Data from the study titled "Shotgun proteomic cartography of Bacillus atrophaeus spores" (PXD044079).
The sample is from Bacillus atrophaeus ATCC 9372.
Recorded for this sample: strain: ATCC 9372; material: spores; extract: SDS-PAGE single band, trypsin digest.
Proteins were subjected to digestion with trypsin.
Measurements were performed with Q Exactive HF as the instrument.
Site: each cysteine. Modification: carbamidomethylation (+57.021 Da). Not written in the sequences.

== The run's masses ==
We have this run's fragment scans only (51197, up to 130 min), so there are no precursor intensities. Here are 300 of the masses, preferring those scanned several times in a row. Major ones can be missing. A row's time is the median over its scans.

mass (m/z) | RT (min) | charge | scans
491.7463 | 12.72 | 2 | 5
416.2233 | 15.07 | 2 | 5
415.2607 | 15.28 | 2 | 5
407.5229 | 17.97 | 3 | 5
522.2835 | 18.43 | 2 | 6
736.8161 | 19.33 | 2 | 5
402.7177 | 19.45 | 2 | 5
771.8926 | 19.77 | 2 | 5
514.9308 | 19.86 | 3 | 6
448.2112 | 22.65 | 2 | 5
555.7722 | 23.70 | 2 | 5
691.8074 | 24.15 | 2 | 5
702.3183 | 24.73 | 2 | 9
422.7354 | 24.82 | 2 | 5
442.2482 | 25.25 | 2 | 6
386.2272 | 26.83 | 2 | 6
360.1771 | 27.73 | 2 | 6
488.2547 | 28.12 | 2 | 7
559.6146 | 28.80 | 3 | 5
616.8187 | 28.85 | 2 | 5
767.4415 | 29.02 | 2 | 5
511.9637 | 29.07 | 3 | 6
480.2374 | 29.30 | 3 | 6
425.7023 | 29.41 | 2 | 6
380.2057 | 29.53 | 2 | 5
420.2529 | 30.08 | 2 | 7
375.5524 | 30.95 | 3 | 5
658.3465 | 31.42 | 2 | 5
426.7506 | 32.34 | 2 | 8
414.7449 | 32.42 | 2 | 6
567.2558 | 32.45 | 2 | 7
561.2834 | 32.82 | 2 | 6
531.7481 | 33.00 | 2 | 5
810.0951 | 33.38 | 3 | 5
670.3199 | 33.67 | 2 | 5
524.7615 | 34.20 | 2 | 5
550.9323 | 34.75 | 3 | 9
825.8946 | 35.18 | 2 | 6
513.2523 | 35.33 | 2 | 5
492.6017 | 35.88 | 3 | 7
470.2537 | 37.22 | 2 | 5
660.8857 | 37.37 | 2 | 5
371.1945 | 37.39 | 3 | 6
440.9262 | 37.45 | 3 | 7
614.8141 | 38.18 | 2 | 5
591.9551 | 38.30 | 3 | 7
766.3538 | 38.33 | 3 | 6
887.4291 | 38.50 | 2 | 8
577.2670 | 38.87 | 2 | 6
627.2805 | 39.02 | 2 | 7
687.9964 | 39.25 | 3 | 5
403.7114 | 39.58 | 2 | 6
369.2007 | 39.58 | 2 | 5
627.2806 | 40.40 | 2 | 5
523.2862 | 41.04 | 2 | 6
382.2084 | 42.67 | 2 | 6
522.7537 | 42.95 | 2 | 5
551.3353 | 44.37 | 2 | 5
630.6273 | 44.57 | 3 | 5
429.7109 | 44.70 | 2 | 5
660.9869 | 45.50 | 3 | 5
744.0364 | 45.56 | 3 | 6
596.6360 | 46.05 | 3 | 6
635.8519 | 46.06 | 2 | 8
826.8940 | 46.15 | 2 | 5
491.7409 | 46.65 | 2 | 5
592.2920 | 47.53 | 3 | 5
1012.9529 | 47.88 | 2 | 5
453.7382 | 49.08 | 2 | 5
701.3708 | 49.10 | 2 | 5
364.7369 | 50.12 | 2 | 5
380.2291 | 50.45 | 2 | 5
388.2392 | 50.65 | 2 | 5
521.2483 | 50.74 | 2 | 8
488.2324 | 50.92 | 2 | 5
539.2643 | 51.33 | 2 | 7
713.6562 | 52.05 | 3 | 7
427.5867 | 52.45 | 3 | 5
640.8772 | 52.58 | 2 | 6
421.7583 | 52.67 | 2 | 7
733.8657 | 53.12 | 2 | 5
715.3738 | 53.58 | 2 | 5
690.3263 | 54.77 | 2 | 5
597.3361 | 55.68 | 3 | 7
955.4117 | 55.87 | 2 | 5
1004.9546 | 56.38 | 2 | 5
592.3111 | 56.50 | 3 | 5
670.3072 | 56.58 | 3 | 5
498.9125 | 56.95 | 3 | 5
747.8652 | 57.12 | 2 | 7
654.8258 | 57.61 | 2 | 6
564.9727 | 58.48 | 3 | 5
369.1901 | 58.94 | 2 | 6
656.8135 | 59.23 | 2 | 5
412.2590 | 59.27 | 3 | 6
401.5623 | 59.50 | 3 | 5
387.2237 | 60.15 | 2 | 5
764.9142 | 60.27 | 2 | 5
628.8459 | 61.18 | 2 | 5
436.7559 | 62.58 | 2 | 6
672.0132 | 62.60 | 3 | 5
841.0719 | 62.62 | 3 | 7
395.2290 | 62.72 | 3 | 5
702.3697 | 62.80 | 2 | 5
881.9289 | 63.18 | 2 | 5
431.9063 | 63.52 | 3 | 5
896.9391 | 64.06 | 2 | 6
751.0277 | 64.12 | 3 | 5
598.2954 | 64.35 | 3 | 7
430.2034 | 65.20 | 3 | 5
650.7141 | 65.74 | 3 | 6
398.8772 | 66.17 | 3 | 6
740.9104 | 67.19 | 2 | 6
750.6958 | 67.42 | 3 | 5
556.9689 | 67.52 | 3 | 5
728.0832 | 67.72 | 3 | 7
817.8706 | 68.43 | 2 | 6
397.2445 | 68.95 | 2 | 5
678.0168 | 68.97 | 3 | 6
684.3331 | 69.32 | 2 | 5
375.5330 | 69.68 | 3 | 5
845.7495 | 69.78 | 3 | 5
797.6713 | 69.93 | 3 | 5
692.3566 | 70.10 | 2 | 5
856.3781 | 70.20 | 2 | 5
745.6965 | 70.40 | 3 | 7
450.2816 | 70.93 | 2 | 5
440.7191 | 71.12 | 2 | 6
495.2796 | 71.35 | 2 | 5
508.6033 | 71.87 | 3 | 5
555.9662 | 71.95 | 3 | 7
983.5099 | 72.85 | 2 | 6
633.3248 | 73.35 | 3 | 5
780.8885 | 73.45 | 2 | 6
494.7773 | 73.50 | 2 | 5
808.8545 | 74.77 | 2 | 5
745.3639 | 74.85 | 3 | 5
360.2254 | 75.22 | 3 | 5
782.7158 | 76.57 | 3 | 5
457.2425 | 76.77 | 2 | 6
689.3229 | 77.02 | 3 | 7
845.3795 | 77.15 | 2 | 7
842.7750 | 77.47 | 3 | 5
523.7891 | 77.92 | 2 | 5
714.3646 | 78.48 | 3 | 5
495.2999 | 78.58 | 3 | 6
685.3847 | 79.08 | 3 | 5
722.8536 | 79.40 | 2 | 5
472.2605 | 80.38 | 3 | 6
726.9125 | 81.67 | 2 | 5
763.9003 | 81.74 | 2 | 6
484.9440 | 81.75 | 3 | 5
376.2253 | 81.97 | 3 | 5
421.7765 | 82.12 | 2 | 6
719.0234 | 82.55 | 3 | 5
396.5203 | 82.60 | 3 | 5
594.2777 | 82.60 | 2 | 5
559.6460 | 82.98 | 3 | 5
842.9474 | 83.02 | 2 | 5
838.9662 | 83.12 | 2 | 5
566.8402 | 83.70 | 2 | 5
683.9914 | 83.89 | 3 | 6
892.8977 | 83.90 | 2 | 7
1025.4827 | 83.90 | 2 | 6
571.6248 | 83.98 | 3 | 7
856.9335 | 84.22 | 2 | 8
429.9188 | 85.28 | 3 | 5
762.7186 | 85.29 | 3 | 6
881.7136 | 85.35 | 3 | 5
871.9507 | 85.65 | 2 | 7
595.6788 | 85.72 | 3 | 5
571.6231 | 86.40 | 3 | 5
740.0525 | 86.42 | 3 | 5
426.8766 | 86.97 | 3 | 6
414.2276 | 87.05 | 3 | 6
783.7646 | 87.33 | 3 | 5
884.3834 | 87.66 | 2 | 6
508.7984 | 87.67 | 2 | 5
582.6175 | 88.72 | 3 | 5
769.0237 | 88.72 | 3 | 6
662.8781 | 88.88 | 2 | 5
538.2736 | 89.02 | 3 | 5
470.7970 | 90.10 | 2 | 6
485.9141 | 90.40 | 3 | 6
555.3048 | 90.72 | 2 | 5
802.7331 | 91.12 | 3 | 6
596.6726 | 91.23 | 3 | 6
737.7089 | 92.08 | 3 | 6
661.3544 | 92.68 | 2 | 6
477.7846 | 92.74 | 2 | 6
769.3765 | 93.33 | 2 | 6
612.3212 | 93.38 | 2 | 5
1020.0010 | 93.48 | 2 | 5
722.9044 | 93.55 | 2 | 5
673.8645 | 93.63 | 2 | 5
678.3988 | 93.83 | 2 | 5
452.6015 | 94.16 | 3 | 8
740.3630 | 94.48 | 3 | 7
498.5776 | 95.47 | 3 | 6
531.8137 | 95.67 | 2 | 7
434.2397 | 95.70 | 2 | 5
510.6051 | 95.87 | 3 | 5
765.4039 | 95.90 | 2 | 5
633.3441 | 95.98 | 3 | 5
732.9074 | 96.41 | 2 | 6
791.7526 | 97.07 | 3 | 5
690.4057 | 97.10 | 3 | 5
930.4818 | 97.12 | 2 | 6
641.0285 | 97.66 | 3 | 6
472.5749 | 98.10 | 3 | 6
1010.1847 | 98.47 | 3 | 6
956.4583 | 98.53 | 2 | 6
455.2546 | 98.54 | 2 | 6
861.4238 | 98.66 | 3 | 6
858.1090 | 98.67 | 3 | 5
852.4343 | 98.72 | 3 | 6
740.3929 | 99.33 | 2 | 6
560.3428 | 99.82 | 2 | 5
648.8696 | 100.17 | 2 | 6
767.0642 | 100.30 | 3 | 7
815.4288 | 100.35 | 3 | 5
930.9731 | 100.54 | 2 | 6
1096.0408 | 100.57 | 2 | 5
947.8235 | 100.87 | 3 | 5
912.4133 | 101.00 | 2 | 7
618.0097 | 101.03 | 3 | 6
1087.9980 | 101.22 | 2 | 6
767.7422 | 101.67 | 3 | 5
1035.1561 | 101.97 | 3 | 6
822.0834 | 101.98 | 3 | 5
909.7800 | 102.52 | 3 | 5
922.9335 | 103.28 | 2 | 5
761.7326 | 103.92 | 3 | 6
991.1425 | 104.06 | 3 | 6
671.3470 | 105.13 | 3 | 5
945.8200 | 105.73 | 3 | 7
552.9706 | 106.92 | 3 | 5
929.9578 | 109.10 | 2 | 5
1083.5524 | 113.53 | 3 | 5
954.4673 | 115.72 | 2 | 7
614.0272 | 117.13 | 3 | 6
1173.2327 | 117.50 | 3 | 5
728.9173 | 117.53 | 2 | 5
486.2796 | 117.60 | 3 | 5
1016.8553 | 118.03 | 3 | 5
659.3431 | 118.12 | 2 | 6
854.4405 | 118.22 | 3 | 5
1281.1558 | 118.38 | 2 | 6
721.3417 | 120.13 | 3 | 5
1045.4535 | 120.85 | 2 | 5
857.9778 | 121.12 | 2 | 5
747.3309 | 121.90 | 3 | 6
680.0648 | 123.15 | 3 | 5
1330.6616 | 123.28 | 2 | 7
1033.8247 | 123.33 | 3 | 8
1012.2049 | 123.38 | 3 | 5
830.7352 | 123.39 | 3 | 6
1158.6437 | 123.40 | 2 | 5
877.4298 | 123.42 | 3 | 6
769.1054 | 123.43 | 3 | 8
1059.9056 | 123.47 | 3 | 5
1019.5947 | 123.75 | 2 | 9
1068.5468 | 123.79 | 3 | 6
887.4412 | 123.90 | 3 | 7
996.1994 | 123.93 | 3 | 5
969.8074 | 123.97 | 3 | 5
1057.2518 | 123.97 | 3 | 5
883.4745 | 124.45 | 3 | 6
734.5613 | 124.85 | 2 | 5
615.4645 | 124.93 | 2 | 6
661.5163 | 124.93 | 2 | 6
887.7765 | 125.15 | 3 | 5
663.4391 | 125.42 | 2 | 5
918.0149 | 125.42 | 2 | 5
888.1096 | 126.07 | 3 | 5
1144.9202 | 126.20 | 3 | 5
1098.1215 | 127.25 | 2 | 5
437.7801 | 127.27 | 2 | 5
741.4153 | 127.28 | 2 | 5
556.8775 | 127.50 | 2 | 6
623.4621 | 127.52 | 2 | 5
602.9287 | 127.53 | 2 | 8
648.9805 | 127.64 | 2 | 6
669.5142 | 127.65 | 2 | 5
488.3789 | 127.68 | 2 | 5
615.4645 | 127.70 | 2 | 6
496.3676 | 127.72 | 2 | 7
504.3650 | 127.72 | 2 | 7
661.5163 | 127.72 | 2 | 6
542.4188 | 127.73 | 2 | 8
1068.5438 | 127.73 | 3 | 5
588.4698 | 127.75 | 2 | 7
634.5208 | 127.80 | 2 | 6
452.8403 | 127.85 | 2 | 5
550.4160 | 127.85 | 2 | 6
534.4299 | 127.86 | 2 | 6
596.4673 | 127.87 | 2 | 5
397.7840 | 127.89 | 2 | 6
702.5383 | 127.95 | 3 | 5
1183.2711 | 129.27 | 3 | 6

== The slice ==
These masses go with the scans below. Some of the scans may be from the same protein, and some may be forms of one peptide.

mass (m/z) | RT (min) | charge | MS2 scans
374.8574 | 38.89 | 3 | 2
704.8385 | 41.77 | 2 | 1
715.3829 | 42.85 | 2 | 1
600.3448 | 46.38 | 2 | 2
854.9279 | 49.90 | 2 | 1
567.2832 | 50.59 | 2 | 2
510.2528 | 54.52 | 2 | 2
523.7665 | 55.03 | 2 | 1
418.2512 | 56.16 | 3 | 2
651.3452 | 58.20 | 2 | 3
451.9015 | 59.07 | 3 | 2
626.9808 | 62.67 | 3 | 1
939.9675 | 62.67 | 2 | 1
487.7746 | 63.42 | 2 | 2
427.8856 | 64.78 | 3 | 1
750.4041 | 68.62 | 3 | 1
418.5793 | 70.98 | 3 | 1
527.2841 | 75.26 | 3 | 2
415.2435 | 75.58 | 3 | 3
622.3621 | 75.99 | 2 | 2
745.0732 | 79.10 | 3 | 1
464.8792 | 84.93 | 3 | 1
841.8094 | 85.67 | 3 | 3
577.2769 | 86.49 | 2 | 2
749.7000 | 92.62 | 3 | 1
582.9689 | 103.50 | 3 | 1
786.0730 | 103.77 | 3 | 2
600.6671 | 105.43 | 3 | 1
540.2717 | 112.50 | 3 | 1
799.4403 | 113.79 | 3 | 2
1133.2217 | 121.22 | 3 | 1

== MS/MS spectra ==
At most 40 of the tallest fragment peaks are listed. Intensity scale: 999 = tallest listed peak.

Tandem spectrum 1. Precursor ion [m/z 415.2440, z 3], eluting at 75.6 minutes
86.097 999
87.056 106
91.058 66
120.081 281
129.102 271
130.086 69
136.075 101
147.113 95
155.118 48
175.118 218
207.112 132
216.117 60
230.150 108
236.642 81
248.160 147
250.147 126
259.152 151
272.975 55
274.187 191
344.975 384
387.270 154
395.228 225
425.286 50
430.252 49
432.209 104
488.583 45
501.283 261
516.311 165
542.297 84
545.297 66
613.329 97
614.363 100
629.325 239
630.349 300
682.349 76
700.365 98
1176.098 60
Proposed peptide: KMGLAINELVR
Conf.: 99%
Assigned peaks: 86.097 imm(L/I), 87.056 imm(N), 175.118 y1, 207.112 b4-NH3²⁺, 250.147 y4-NH3²⁺, 274.187 y2, 387.270 y3, 430.252 b4, 501.283 b5, 516.311 y4, 613.329 y5-NH3, 614.363 b6, 630.349 y5
Probably mixed in: TKDSIASFFTK (3+), giving 147.113 y1, 230.150 b2, 248.160 y2, 395.228 y3, 432.209 b4, 542.297 y4, 629.325 y5, 700.365 y6

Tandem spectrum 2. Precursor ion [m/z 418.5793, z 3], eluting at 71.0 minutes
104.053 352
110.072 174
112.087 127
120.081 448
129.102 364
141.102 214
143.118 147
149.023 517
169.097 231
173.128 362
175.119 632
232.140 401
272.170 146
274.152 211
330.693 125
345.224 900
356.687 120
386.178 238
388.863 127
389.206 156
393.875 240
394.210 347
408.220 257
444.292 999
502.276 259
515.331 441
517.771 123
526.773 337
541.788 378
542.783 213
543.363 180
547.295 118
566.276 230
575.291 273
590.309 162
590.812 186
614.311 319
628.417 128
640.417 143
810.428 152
Proposed peptide: N[Deamidated]GELKAPVVIGR
Conf.: 95%
Assigned peaks: 112.087 imm(R-NH3), 175.119 y1, 232.140 y2, 345.224 y3, 444.292 y4, 543.363 y5, 614.311 b6, 640.417 y6, 810.428 b8

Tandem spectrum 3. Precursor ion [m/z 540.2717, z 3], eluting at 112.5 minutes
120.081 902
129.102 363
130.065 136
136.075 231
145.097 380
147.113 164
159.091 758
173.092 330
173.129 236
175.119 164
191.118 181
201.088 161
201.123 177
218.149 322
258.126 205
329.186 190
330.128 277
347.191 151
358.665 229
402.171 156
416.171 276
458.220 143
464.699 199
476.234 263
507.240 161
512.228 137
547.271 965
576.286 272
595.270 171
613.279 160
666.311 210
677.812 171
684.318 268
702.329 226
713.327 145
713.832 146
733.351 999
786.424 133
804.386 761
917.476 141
Proposed peptide: TASIEEALAWAEEAK
Conf.: 99%
Assigned peaks: 129.102 y1-H2O, 145.097 a2, 147.113 y1, 159.091 imm(W), 173.092 b2, 201.088 internal EA, 201.123 y2-NH3, 218.149 y2, 330.128 internal EEA, 347.191 y3, 358.665 y6-NH3²⁺, 458.220 y4-H2O, 476.234 y4, 547.271 y5, 613.279 b6-H2O, 684.318 b7-H2O, 702.329 b7, 733.351 y6, 804.386 y7, 917.476 y8

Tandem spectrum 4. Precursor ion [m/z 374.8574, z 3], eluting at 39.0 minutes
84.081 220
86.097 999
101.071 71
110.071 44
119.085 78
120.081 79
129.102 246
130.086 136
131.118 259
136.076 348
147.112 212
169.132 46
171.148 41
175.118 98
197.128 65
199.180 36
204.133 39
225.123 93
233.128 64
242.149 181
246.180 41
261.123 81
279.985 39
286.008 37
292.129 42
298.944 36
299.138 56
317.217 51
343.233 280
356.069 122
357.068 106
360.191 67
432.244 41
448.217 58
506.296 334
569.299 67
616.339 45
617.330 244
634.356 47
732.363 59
Proposed peptide: VGAYYHDLGK
Conf.: 99%
Assigned peaks: 84.081 imm(K-NH3), 86.097 imm(L/I), 110.071 imm(H), 129.102 a2, 130.086 y1-NH3, 136.076 imm(Y), 147.112 y1, 204.133 y2, 292.129 internal GAY, 317.217 y3, 432.244 y4, 448.217 y7²⁺, 569.299 y5, 732.363 y6

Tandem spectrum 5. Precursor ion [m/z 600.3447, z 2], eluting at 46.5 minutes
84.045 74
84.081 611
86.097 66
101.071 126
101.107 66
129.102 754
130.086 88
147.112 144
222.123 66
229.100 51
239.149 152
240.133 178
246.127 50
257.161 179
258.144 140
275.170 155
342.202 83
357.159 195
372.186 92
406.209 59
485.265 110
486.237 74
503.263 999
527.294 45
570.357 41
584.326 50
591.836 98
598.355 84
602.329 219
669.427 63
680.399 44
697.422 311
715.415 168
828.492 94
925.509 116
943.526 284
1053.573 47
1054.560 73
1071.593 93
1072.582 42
Proposed peptide: KQDIIVPMQK
Conf.: 99%
Assigned peaks: 84.045 imm(Q-NH3), 84.081 imm(K-NH3), 86.097 imm(L/I), 101.071 imm(Q), 101.107 a1, 129.102 y1-H2O, 130.086 y1-NH3, 147.112 y1, 229.100 internal PM, 239.149 b2-H2O, 240.133 b2-NH3, 257.161 b2, 258.144 y2-NH3, 275.170 y2, 342.202 internal DII, 357.159 internal PMQ, 372.186 b3, 406.209 y3, 485.265 b4, 486.237 y4-NH3, 503.263 y4, 527.294 b9²⁺, 570.357 a5, 591.836 parent-NH3²⁺, 598.355 b5, 602.329 y5, 669.427 a6, 680.399 b6-NH3, 697.422 b6, 715.415 y6, 828.492 y7, 925.509 b8, 943.526 y8, 1053.573 b9, 1054.560 y9-NH3, 1071.593 y9

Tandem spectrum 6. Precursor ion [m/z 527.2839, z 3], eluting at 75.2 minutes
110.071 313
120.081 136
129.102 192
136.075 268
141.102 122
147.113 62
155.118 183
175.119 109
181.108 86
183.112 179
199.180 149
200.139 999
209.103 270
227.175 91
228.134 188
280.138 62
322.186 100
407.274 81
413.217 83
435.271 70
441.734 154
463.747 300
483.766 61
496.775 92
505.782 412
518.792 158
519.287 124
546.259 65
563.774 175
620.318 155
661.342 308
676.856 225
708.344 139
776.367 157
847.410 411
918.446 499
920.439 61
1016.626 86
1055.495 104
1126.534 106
Proposed peptide: NIIIAHAADGANMLR
Conf.: 99%
Assigned peaks: 110.071 imm(H), 175.119 y1, 181.108 internal AH-CO, 199.180 internal II-CO, 200.139 a2, 209.103 internal AH, 227.175 internal II, 228.134 b2, 280.138 internal AHA, 322.186 internal IAH, 435.271 internal IIAH, 563.774 y11²⁺, 620.318 y12²⁺, 661.342 y6, 676.856 y13²⁺, 776.367 y7, 847.410 y8, 918.446 y9, 1055.495 y10, 1126.534 y11

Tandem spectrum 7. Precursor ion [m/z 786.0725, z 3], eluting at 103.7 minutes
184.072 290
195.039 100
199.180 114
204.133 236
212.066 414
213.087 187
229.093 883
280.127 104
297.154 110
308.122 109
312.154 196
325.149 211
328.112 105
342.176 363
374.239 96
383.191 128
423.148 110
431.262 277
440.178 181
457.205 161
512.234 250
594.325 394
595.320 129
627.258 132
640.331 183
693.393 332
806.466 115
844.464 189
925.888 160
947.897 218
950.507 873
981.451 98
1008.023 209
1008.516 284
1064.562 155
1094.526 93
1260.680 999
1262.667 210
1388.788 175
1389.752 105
Proposed peptide: NNLDPDVAEKPEDLIVYGGIGK
Conf.: 99%
Assigned peaks: 204.133 y2, 212.066 b2-NH3, 213.087 internal DP, 229.093 b2, 312.154 internal PDV, 325.149 b3-NH3, 328.112 internal DPD, 342.176 b3, 374.239 y4, 383.191 internal PDVA, 431.262 y5, 440.178 b4-NH3, 457.205 b4, 512.234 internal PDVAE, 594.325 y6, 640.331 internal PDVAEK, 693.393 y7, 806.466 y8, 844.464 y16²⁺, 950.507 y18²⁺, 1008.023 y19²⁺, 1008.516 y19²⁺ iso1, 1064.562 y20²⁺, 1260.680 y12, 1388.788 y13

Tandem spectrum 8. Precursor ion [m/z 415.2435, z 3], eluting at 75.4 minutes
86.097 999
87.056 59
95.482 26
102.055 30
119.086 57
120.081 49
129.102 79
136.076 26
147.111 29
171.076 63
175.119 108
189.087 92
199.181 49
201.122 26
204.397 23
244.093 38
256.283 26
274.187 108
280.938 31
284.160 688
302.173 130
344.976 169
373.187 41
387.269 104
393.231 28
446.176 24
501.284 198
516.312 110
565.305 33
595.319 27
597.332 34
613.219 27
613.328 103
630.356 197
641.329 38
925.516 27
Same precursor as scan 1 and at about the same time. Recurring here: scan 1's b5, y1, y2, y3, y4 and y5.
Proposed peptide: KMGLAINELVR
Conf.: 99%
Assigned peaks: 86.097 imm(L/I), 87.056 imm(N), 102.055 imm(E), 175.119 y1, 244.093 internal NE, 274.187 y2, 373.187 internal MGLA, 387.269 y3, 501.284 b5, 516.312 y4, 613.328 y5-NH3, 630.356 y5

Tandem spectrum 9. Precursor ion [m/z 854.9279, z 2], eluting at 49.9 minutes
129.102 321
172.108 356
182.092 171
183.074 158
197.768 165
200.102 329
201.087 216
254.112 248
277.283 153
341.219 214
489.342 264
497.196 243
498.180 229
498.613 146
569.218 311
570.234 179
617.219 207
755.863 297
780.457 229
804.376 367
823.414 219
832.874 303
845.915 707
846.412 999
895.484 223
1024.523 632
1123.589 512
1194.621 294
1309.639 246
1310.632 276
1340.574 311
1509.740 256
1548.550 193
Proposed peptide: QAAEDAVEDQYTLKK
Conf.: 90%
Assigned peaks: 129.102 y1-H2O, 172.108 a2, 182.092 b2-H2O, 183.074 b2-NH3, 200.102 b2, 201.087 internal AE, 254.112 b3-NH3, 489.342 y4, 497.196 b5-H2O, 498.180 b5-NH3, 569.218 b6-NH3, 780.457 y6, 845.915 parent-H2O²⁺, 846.412 parent-NH3²⁺, 895.484 y7, 1024.523 y8, 1123.589 y9, 1194.621 y10, 1309.639 y11, 1310.632 y11 iso1, 1509.740 y13

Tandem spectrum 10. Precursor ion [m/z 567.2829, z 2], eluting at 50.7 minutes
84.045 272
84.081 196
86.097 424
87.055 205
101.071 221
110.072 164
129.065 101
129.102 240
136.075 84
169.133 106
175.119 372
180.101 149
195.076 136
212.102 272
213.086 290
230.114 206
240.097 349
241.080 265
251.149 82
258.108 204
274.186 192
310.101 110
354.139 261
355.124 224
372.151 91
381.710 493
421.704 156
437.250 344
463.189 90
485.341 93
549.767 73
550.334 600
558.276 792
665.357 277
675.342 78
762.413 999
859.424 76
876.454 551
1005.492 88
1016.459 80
Proposed peptide: QENPDLYVR
Conf.: 99%
Assigned peaks: 84.045 imm(E-H2O), 86.097 imm(L/I), 87.055 imm(N), 101.071 a1, 136.075 imm(Y), 175.119 y1, 212.102 internal NP, 213.086 internal PD, 230.114 a2, 240.097 b2-H2O, 241.080 b2-NH3, 258.108 b2, 274.186 y2, 354.139 b3-H2O, 355.124 b3-NH3, 372.151 b3, 381.710 y6²⁺, 437.250 y3, 550.334 y4, 558.276 parent-H2O²⁺, 665.357 y5, 762.413 y6, 859.424 y7-NH3, 876.454 y7, 1005.492 y8

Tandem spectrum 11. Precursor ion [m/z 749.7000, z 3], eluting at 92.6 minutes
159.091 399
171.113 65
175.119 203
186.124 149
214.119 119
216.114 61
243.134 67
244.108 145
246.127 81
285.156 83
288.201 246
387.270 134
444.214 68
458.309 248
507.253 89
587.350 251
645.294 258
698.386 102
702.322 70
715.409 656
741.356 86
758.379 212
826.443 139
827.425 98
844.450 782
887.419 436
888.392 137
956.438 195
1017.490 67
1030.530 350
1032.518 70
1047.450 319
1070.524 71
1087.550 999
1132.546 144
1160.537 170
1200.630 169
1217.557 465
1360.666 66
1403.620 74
Proposed peptide: SNRGTELECLGWEQEAVLR
Conf.: 99%
Assigned peaks: 159.091 imm(W), 171.113 internal LG, 175.119 y1, 216.114 internal GW-CO, 243.134 internal EL, 244.108 internal GW, 288.201 y2, 387.270 y3, 444.214 b8²⁺, 458.309 y4, 507.253 y8-NH3²⁺, 587.350 y5, 645.294 b6, 698.386 y6-NH3, 702.322 b12²⁺, 715.409 y6, 741.356 b7-NH3, 758.379 b7, 826.443 y7-H2O, 827.425 y7-NH3, 844.450 y7, 887.419 b8, 1030.530 y8, 1047.450 b9, 1070.524 y9-NH3, 1087.550 y9, 1132.546 a10, 1160.537 b10, 1200.630 y10, 1217.557 b11, 1360.666 y11

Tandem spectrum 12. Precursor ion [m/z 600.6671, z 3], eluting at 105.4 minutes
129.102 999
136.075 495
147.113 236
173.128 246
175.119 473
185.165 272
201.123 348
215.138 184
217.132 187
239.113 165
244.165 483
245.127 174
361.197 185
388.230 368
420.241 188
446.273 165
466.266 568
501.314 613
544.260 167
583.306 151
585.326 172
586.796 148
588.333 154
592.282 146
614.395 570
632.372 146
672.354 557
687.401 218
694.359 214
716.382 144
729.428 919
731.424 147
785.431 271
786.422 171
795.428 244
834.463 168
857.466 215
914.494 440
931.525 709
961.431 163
Proposed peptide: SLKDLDITGQDLLNVR
Conf.: 99%
Assigned peaks: 173.128 a2, 175.119 y1, 201.123 b2, 388.230 y3, 420.241 y7-H2O²⁺, 501.314 y4, 614.395 y5, 672.354 b6, 729.428 y6, 785.431 b7, 914.494 y8

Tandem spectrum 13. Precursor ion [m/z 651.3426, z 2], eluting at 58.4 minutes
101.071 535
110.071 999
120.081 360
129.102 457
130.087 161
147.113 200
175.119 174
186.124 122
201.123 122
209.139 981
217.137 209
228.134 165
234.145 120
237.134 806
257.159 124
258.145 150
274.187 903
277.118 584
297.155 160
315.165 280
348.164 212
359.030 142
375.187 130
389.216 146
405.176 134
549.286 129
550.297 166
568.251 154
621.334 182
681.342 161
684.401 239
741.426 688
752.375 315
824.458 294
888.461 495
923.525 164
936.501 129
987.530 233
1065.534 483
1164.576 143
Proposed peptide: HVEAMLAFQQK
Conf.: 90%
Assigned peaks: 101.071 imm(Q), 110.071 imm(H), 120.081 imm(F), 129.102 y1-H2O, 130.087 y1-NH3, 147.113 y1, 209.139 a2, 237.134 b2, 257.159 y2-H2O, 258.145 y2-NH3, 348.164 b3-H2O, 550.297 y4, 568.251 b5, 621.334 y5, 681.342 b6, 752.375 b7, 936.501 y8, 1065.534 y9

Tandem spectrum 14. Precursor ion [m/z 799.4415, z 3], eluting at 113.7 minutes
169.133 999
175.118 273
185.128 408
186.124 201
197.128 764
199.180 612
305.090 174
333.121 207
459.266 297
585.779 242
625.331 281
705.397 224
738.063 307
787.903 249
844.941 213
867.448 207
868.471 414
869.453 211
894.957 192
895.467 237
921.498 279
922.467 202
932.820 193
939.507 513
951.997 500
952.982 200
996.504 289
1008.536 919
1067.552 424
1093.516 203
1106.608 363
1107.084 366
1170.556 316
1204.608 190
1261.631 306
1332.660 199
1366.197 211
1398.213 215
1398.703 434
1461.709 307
Proposed peptide: ALPVLNTLIEAGHQAYFVGGAVR
Conf.: 99%
Assigned peaks: 169.133 internal PV-CO, 175.118 y1, 185.128 b2, 197.128 internal PV, 459.266 y5, 705.397 y7, 738.063 y21³⁺, 787.903 y15²⁺, 868.471 y8, 894.957 y17²⁺, 922.467 y9-NH3, 939.507 y9, 951.997 y18²⁺, 1008.536 y19²⁺, 1067.552 y10, 1106.608 y21²⁺, 1204.608 y11, 1261.631 y12, 1332.660 y13, 1461.709 y14

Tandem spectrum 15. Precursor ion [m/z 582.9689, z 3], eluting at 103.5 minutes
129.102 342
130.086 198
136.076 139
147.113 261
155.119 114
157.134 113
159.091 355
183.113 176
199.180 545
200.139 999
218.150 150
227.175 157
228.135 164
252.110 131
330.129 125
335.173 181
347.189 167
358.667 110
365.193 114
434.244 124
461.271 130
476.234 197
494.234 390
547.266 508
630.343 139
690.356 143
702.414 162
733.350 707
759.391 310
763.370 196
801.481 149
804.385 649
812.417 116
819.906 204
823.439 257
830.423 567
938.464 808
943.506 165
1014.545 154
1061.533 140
Against scan 3, this peptide measures about 128.09 Da heavier. The peaks in common include scan 3's y1, y2, y3, y4, y5, y6 and y7. Shifted by that mass: scan 3's b7 to 830.423 (b8 here).
Proposed peptide: KTASIEEALAWAEEAK
Conf.: 99%
Assigned peaks: 129.102 y1-H2O, 130.086 y1-NH3, 147.113 y1, 159.091 imm(W), 200.139 y2-H2O, 218.150 y2, 330.129 internal EEA, 347.189 y3, 358.667 y6-NH3²⁺, 476.234 y4, 547.266 y5, 630.343 b6, 733.350 y6, 759.391 b7, 804.385 y7, 812.417 b8-H2O, 830.423 b8, 943.506 b9, 1014.545 b10
Probably mixed in: NIDFEIVGMK (2+), giving 228.135 b2, 335.173 y3, 434.244 y4, 823.439 y7, 938.464 y8

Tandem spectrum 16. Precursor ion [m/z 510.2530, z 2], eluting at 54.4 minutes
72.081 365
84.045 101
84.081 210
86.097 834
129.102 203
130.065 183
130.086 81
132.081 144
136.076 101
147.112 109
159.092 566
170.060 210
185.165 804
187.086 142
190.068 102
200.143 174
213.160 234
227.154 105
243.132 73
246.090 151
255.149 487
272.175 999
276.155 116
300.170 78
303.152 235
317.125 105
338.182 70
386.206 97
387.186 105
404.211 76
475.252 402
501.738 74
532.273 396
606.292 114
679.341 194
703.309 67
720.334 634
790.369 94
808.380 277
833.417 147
Proposed peptide: WINMAQEK
Conf.: 99%
Assigned peaks: 84.045 imm(E-H2O), 84.081 imm(K-NH3), 86.097 imm(L/I), 129.102 y1-H2O, 130.086 y1-NH3, 147.112 y1, 159.092 imm(W), 246.090 internal NM, 272.175 a2, 276.155 y2, 300.170 b2, 317.125 internal NMA, 386.206 y3-H2O, 387.186 y3-NH3, 404.211 y3, 475.252 y4, 501.738 parent-NH3²⁺, 606.292 y5, 703.309 y6-NH3, 720.334 y6, 833.417 y7

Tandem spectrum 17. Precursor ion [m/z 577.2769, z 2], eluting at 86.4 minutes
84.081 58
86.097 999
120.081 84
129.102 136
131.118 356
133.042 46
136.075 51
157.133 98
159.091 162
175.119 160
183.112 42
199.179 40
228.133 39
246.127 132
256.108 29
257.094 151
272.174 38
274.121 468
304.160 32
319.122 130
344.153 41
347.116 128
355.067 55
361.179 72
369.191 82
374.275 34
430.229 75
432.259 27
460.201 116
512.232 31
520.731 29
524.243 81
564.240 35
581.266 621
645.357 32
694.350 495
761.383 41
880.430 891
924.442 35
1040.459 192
Proposed peptide: ICWLGYGER
Conf.: 99%
Assigned peaks: 86.097 imm(L/I), 133.042 imm(C(cam)), 136.075 imm(Y), 159.091 imm(W), 175.119 y1, 246.127 a2, 256.108 b2-H2O, 274.121 b2, 304.160 y2, 319.122 internal CW-CO, 344.153 y3-NH3, 347.116 internal CW, 361.179 y3, 460.201 b3, 520.731 y8²⁺, 524.243 y4, 564.240 y5-NH3, 581.266 y5, 694.350 y6, 880.430 y7, 1040.459 y8

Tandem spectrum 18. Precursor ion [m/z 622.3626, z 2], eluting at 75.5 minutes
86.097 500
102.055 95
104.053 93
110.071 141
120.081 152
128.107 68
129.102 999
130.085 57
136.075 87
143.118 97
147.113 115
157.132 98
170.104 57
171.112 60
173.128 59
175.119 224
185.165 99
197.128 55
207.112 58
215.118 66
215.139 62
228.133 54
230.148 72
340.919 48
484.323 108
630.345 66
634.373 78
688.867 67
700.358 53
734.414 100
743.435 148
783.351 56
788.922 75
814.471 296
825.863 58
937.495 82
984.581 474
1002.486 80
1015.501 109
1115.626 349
Proposed peptide: KMGLAINELVR
Conf.: 99%
Assigned peaks: 86.097 imm(L/I), 102.055 imm(E), 104.053 imm(M), 175.119 y1, 630.345 y5, 743.435 y6, 814.471 y7, 984.581 y9, 1115.626 y10

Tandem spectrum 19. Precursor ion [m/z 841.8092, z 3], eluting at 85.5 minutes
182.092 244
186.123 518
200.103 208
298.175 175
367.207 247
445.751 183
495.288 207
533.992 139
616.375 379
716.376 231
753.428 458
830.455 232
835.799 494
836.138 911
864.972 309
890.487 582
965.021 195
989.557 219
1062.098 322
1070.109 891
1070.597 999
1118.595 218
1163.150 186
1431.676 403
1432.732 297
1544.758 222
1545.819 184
Proposed peptide: QAGKPLSIALLGNAAEVHHTLLNR
Conf.: 90%
Assigned peaks: 182.092 b2-H2O, 186.123 internal GK, 200.103 b2, 298.175 b6²⁺, 367.207 b4-H2O, 445.751 y7²⁺, 495.288 y8²⁺, 616.375 y5, 716.376 y13²⁺, 753.428 y6, 835.799 parent-H2O³⁺, 836.138 parent-NH3³⁺, 864.972 y16²⁺, 890.487 y7, 965.021 y18²⁺, 989.557 y8, 1070.109 y20²⁺, 1118.595 y9

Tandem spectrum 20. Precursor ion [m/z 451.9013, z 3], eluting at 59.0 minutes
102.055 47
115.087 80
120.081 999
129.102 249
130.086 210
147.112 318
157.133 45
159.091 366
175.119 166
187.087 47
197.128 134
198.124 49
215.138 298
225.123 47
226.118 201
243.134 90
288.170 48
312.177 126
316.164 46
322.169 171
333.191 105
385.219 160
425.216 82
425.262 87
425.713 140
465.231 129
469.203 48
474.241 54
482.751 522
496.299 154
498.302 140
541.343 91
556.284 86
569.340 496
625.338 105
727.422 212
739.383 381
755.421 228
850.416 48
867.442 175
Proposed peptide: ELFPQNEALHR
Conf.: 99%
Assigned peaks: 102.055 a1, 120.081 imm(F), 175.119 y1, 198.124 internal PQ-CO, 215.138 a2, 225.123 b2-H2O, 226.118 internal PQ, 243.134 b2, 312.177 y2, 322.169 y8³⁺, 425.216 y7-H2O²⁺, 425.262 y3, 425.713 y7-NH3²⁺, 469.203 internal PQNE, 474.241 y8-NH3²⁺, 482.751 y8²⁺, 496.299 y4, 556.284 y9²⁺, 625.338 y5, 739.383 y6, 850.416 y7-NH3, 867.442 y7

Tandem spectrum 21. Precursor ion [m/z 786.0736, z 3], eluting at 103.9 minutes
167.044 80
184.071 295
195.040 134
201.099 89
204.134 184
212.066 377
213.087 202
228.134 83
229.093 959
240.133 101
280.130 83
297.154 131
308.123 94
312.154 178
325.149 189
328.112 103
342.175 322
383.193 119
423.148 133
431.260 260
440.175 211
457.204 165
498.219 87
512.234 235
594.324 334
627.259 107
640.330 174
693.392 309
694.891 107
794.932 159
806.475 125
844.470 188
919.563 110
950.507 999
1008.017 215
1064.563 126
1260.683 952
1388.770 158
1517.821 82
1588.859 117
The same precursor as scan 7 and at about the same time. Shared peaks include scan 7's y7, y8, y12, y13, y16²⁺, y18²⁺, y19²⁺ and y20²⁺.
Proposed peptide: NNLDPDVAEKPEDLIVYGGIGK
Conf.: 99%
Assigned peaks: 201.099 a2, 204.134 y2, 212.066 b2-NH3, 213.087 internal DP, 228.134 internal NL, 229.093 b2, 312.154 internal PDV, 325.149 b3-NH3, 328.112 internal DPD, 342.175 b3, 383.193 internal PDVA, 431.260 y5, 440.175 b4-NH3, 457.204 b4, 512.234 internal PDVAE, 594.324 y6, 640.330 internal PDVAEK, 693.392 y7, 694.891 y13²⁺, 794.932 y15²⁺, 806.475 y8, 844.470 y16²⁺, 919.563 y9, 950.507 y18²⁺, 1008.017 y19²⁺, 1064.563 y20²⁺, 1260.683 y12, 1388.770 y13, 1517.821 y14, 1588.859 y15

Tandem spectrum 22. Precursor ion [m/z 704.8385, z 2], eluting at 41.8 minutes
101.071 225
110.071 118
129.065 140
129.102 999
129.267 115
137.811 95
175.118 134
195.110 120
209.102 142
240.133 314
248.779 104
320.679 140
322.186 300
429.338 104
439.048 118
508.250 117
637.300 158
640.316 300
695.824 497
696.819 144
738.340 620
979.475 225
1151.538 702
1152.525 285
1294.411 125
Proposed peptide: EKGDQITEGEFR
Conf.: 99%
Assigned peaks: 101.071 imm(Q), 175.118 y1, 240.133 b2-H2O, 322.186 y2, 508.250 y4, 640.316 y11²⁺, 695.824 parent-H2O²⁺, 738.340 y6, 979.475 y8, 1151.538 y10

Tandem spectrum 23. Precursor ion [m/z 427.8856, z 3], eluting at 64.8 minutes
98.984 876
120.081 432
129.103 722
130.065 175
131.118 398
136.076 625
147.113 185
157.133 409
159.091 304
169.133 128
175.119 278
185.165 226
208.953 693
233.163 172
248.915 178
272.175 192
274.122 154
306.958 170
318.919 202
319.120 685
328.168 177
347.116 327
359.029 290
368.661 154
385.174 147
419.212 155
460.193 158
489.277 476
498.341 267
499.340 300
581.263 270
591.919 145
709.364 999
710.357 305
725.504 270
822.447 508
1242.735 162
Relative to scan 17, the neutral mass is about 128.10 Da heavier. The peaks in common include scan 17's b2. Moved by the same mass: scan 17's y3 to 489.277 (y4 here), y5 to 709.364 (y6 here), y6 to 822.447 (y7 here).
Proposed peptide: ICWLGYGERK
Conf.: 99%
Assigned peaks: 129.103 y1-H2O, 136.076 imm(Y), 147.113 y1, 159.091 imm(W), 274.122 b2, 489.277 y4, 709.364 y6, 822.447 y7

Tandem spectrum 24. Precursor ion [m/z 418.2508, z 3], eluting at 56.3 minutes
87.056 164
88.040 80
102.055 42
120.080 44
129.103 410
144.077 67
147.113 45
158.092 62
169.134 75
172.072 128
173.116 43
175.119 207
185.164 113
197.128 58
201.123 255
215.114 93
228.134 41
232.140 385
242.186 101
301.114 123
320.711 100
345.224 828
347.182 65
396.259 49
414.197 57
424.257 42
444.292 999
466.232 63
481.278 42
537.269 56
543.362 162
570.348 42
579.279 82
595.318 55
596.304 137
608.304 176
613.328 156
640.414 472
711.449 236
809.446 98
Relative to scan 2, this peptide measures about 0.99 Da lighter. Recurring here: scan 2's y1, y2, y3, y4, y5 and y6. Shifted by that mass: that scan's b6 to 613.328, b8 to 809.446.
Proposed peptide: NGELKAPVVIGR
Conf.: 99%
Assigned peaks: 87.056 a1, 102.055 imm(E), 144.077 a2, 158.092 y1-NH3, 169.134 internal PV-CO, 172.072 b2, 173.116 y3²⁺, 175.119 y1, 197.128 internal PV, 215.114 y2-NH3, 232.140 y2, 242.186 internal LK, 301.114 b3, 320.711 y6²⁺, 345.224 y3, 347.182 b7-NH3²⁺, 396.259 internal KAPV, 414.197 b4, 444.292 y4, 543.362 y5, 595.318 b6-H2O, 596.304 b6-NH3, 613.328 b6, 640.414 y6, 711.449 y7, 809.446 b8

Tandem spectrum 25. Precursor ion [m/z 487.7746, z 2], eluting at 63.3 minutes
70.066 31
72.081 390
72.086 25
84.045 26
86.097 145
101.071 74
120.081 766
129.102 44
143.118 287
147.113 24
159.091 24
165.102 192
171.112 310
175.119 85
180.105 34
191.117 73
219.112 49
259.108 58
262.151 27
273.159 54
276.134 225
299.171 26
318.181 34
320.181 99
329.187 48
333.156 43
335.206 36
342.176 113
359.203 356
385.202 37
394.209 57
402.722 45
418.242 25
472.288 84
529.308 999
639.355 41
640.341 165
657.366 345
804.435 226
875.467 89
Proposed peptide: VAFQGLPSR
Conf.: 99%
Assigned peaks: 70.066 imm(P), 72.081 imm(V), 84.045 imm(Q-NH3), 86.097 imm(L/I), 101.071 imm(Q), 120.081 imm(F), 143.118 a2, 171.112 b2, 175.119 y1, 191.117 internal AF-CO, 219.112 internal AF, 262.151 y2, 276.134 internal FQ, 299.171 internal QGL, 318.181 b3, 320.181 y6-H2O²⁺, 329.187 y6²⁺, 333.156 internal FQG, 342.176 y3-NH3, 359.203 y3, 394.209 y7-NH3²⁺, 402.722 y7²⁺, 472.288 y4, 529.308 y5, 639.355 y6-H2O, 640.341 y6-NH3, 657.366 y6, 804.435 y7, 875.467 y8

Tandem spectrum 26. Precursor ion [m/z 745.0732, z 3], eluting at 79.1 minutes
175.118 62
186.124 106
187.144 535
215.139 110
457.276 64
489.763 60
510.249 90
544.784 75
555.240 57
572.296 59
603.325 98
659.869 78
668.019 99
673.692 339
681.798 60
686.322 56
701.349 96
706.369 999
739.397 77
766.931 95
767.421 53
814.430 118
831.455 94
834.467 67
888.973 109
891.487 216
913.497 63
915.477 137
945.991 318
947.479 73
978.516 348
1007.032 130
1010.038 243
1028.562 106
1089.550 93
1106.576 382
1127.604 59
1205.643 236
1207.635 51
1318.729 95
Proposed peptide: TLKNDETLLVQSGKPVGMFR
Conf.: 99%
Assigned peaks: 175.118 y1, 186.124 internal GK, 187.144 a2, 215.139 b2, 457.276 b4, 489.763 y9²⁺, 510.249 y4, 544.784 y10-H2O²⁺, 603.325 y11²⁺, 659.869 y12²⁺, 673.692 y18³⁺, 701.349 b6, 706.369 y6, 739.397 parent-NH3³⁺, 766.931 y14²⁺, 831.455 y15²⁺, 834.467 y7, 888.973 y16²⁺, 891.487 y8, 915.477 b8, 945.991 y17²⁺, 978.516 y9, 1010.038 y18²⁺, 1028.562 b9, 1089.550 y10-NH3, 1106.576 y10, 1205.643 y11, 1318.729 y12

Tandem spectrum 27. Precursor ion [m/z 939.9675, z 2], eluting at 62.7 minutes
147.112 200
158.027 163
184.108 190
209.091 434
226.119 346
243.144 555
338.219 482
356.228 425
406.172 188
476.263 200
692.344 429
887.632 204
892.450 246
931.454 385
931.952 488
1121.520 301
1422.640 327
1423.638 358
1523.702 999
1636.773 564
Proposed peptide: NKLTSDVNDSISEDTIK
Conf.: 99%
Assigned peaks: 147.112 y1, 226.119 b2-NH3, 243.144 b2, 338.219 b3-H2O, 356.228 b3, 476.263 y4, 692.344 y6, 892.450 y8, 931.454 parent-NH3²⁺, 931.952 parent-NH3²⁺ iso1, 1121.520 y10, 1422.640 y13, 1423.638 y13 iso1, 1523.702 y14, 1636.773 y15

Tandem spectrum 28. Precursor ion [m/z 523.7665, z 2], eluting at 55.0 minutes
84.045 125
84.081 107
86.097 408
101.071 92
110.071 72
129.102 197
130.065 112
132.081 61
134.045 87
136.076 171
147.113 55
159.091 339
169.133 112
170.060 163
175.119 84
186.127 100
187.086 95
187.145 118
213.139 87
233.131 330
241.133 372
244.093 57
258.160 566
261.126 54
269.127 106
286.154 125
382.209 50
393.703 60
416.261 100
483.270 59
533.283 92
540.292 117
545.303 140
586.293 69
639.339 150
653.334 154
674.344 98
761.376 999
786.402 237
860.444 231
Proposed peptide: WVSEELQR
Conf.: 99%
Assigned peaks: 84.045 imm(E-H2O), 86.097 imm(L/I), 101.071 imm(Q), 159.091 imm(W), 175.119 y1, 258.160 a2, 286.154 b2, 416.261 y3, 545.303 y4, 674.344 y5, 761.376 y6, 860.444 y7

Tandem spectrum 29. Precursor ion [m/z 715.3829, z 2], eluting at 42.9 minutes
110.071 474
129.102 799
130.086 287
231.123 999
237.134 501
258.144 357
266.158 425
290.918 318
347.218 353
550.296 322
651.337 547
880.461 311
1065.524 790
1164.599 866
Relative to scan 13, this peptide measures about 128.08 Da heavier. Shared peaks include that scan's y4 and y9. Shifted by that mass: scan 13's b7 to 880.461 (b8 here).
Proposed peptide: KHVEAMLAFQQK
Conf.: 90%
Assigned peaks: 110.071 imm(H), 129.102 y1-H2O, 130.086 y1-NH3, 237.134 internal HV, 258.144 y2-NH3, 266.158 b2, 347.218 b3-H2O, 550.296 y4, 651.337 y11²⁺, 880.461 b8, 1065.524 y9, 1164.599 y10

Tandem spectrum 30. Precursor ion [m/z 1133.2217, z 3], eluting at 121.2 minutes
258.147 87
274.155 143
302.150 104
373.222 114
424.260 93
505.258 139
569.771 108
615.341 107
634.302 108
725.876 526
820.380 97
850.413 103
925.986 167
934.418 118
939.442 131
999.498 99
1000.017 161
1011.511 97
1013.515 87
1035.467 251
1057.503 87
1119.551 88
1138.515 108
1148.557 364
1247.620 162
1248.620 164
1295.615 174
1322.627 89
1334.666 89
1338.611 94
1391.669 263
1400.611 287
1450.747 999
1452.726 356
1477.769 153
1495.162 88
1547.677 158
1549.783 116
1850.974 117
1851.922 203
Proposed peptide: [Gln->pyro-Glu]-QVAKDEGLDQAFDFPGFVPAYIRPLFCEGK
Conf.: 60%
Assigned peaks: 302.150 internal FPG, 569.771 b11²⁺, 634.302 b12-H2O²⁺, 725.876 y12²⁺, 850.413 y7, 925.986 y16²⁺, 939.442 b9, 1400.611 b13, 1450.747 y12, 1547.677 b14, 1850.974 y16

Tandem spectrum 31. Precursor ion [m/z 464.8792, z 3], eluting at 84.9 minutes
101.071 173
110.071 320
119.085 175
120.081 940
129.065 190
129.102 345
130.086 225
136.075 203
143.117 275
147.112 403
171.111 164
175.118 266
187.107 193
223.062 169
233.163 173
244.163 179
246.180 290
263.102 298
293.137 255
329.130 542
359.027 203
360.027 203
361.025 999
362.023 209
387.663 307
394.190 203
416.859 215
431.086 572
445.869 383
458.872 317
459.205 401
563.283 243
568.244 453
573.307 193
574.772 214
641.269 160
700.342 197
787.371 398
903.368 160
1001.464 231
Proposed peptide: no peptide assigned

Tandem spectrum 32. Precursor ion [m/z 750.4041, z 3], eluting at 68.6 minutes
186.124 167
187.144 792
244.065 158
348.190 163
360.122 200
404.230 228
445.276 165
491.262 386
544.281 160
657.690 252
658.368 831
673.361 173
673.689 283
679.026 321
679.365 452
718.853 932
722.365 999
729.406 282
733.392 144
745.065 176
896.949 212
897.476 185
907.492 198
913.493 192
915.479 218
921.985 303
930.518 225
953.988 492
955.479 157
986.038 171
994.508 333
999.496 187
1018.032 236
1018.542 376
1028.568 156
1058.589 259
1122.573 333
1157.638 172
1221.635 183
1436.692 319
Relative to scan 26, this peptide measures about 15.99 Da heavier. The peaks in common include that scan's b8 and b9. Shifted by that mass: that scan's y6 to 722.365, y8 to 907.492, y9 to 994.508, y10 to 1122.573, y11 to 1221.635.
Proposed peptide: TLKNDETLLVQSGKPVGM[Oxidation]FR
Conf.: 90%
Assigned peaks: 187.144 a2, 658.368 y6-CH4SO, 679.026 y18³⁺, 679.365 y18³⁺ iso1, 722.365 y6, 896.949 y16²⁺, 897.476 b8-H2O, 907.492 y8, 915.479 b8, 921.985 y17-CH4SO²⁺, 930.518 y9-CH4SO, 953.988 y17²⁺, 986.038 y18-CH4SO²⁺, 994.508 y9, 1018.032 y18²⁺, 1018.542 y18²⁺ iso1, 1028.568 b9, 1122.573 y10, 1157.638 y11-CH4SO, 1221.635 y11

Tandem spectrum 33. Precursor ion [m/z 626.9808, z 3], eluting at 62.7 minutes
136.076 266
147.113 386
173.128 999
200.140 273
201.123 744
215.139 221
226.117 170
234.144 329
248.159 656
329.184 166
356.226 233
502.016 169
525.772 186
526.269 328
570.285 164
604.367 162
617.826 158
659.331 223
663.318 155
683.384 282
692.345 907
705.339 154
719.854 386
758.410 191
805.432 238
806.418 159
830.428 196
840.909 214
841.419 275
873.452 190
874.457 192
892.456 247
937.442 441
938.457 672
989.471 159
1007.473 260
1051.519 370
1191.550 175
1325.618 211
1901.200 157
The same neutral mass as scan 27, at another charge and at about the same time. The peaks in common include scan 27's b3, y1, y6 and y8.
Proposed peptide: NKLTSDVNDSISEDTIK
Conf.: 99%
Assigned peaks: 147.113 y1, 226.117 b2-NH3, 356.226 b3, 659.331 b6, 692.345 y6, 758.410 b7, 805.432 y7, 874.457 y8-H2O, 892.456 y8, 989.471 y9-H2O, 1007.473 y9

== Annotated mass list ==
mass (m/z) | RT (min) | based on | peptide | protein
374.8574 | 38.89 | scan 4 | VGAYYHDLGK | Membrane associate hydrolase (A0ABM5LZ84)
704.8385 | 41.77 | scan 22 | EKGDQITEGEFR | Membrane associate hydrolase (A0ABM5LZ84)
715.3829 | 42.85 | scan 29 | KHVEAMLAFQQK | hutU
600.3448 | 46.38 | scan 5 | KQDIIVPMQK | hutU
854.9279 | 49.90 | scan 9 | QAAEDAVEDQYTLKK | Membrane associate hydrolase (A0ABM5LZ84)
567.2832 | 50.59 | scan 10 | QENPDLYVR | hutU
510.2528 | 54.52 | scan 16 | WINMAQEK | hutU
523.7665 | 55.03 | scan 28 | WVSEELQR | cca
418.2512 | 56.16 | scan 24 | NGELKAPVVIGR | hutU
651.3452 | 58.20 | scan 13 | HVEAMLAFQQK | hutU
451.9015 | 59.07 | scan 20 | ELFPQNEALHR | hutU
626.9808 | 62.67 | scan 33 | NKLTSDVNDSISEDTIK | Membrane associate hydrolase (A0ABM5LZ84)
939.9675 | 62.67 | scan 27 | NKLTSDVNDSISEDTIK | Membrane associate hydrolase (A0ABM5LZ84)
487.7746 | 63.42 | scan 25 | VAFQGLPSR | hutU
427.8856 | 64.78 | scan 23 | ICWLGYGERK | hutU
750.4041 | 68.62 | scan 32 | TLKNDETLLVQSGKPVGM[Oxidation]FR | hutU
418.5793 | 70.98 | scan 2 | N[Deamidated]GELKAPVVIGR | hutU
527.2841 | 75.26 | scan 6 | NIIIAHAADGANMLR | Membrane associate hydrolase (A0ABM5LZ84)
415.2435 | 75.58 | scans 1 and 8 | KMGLAINELVR | hutU
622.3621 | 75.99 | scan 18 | KMGLAINELVR | hutU
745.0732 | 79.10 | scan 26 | TLKNDETLLVQSGKPVGMFR | hutU
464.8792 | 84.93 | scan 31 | not assigned | -
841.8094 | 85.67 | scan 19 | QAGKPLSIALLGNAAEVHHTLLNR | hutU
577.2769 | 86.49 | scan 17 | ICWLGYGER | hutU
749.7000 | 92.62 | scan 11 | SNRGTELECLGWEQEAVLR | hutU
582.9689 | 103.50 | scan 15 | KTASIEEALAWAEEAK | hutU
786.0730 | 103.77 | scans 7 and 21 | NNLDPDVAEKPEDLIVYGGIGK | hutU
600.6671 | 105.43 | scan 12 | SLKDLDITGQDLLNVR | cca
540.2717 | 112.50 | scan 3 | TASIEEALAWAEEAK | hutU
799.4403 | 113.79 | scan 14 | ALPVLNTLIEAGHQAYFVGGAVR | cca
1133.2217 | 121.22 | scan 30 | [Gln->pyro-Glu]-QVAKDEGLDQAFDFPGFVPAYIRPLFCEGK (uncertain) | hutU, if the peptide is right

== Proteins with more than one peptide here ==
- Scans 1, 2, 3, 5, 7, 8, 10, 11, 13, 15, 16, 17, 18, 19, 20, 21, 23, 24, 25, 26, 29 and 32: 17 peptides of Urocanate hydratase (hutU, A0ABM5M2R1). These scans cover residues 10-28, 32-53, 70-89, 211-250, 285-293, 301-312, 378-438 and 543-552 of its 552 residues. Scan 30 may belong here too.
- Scans 4, 6, 9, 22, 27 and 33: 5 peptides of Membrane associate hydrolase (BATR1942_10975, A0ABM5LZ84). These scans cover residues 77-91, 133-149, 527-536, 564-578 and 608-619 of its 711 residues.
- Scans 12, 14 and 28: 3 peptides of CCA-adding enzyme (cca, A0ABN3ZEX5). These scans cover residues 8-30, 341-356 and 363-370 of its 397 residues.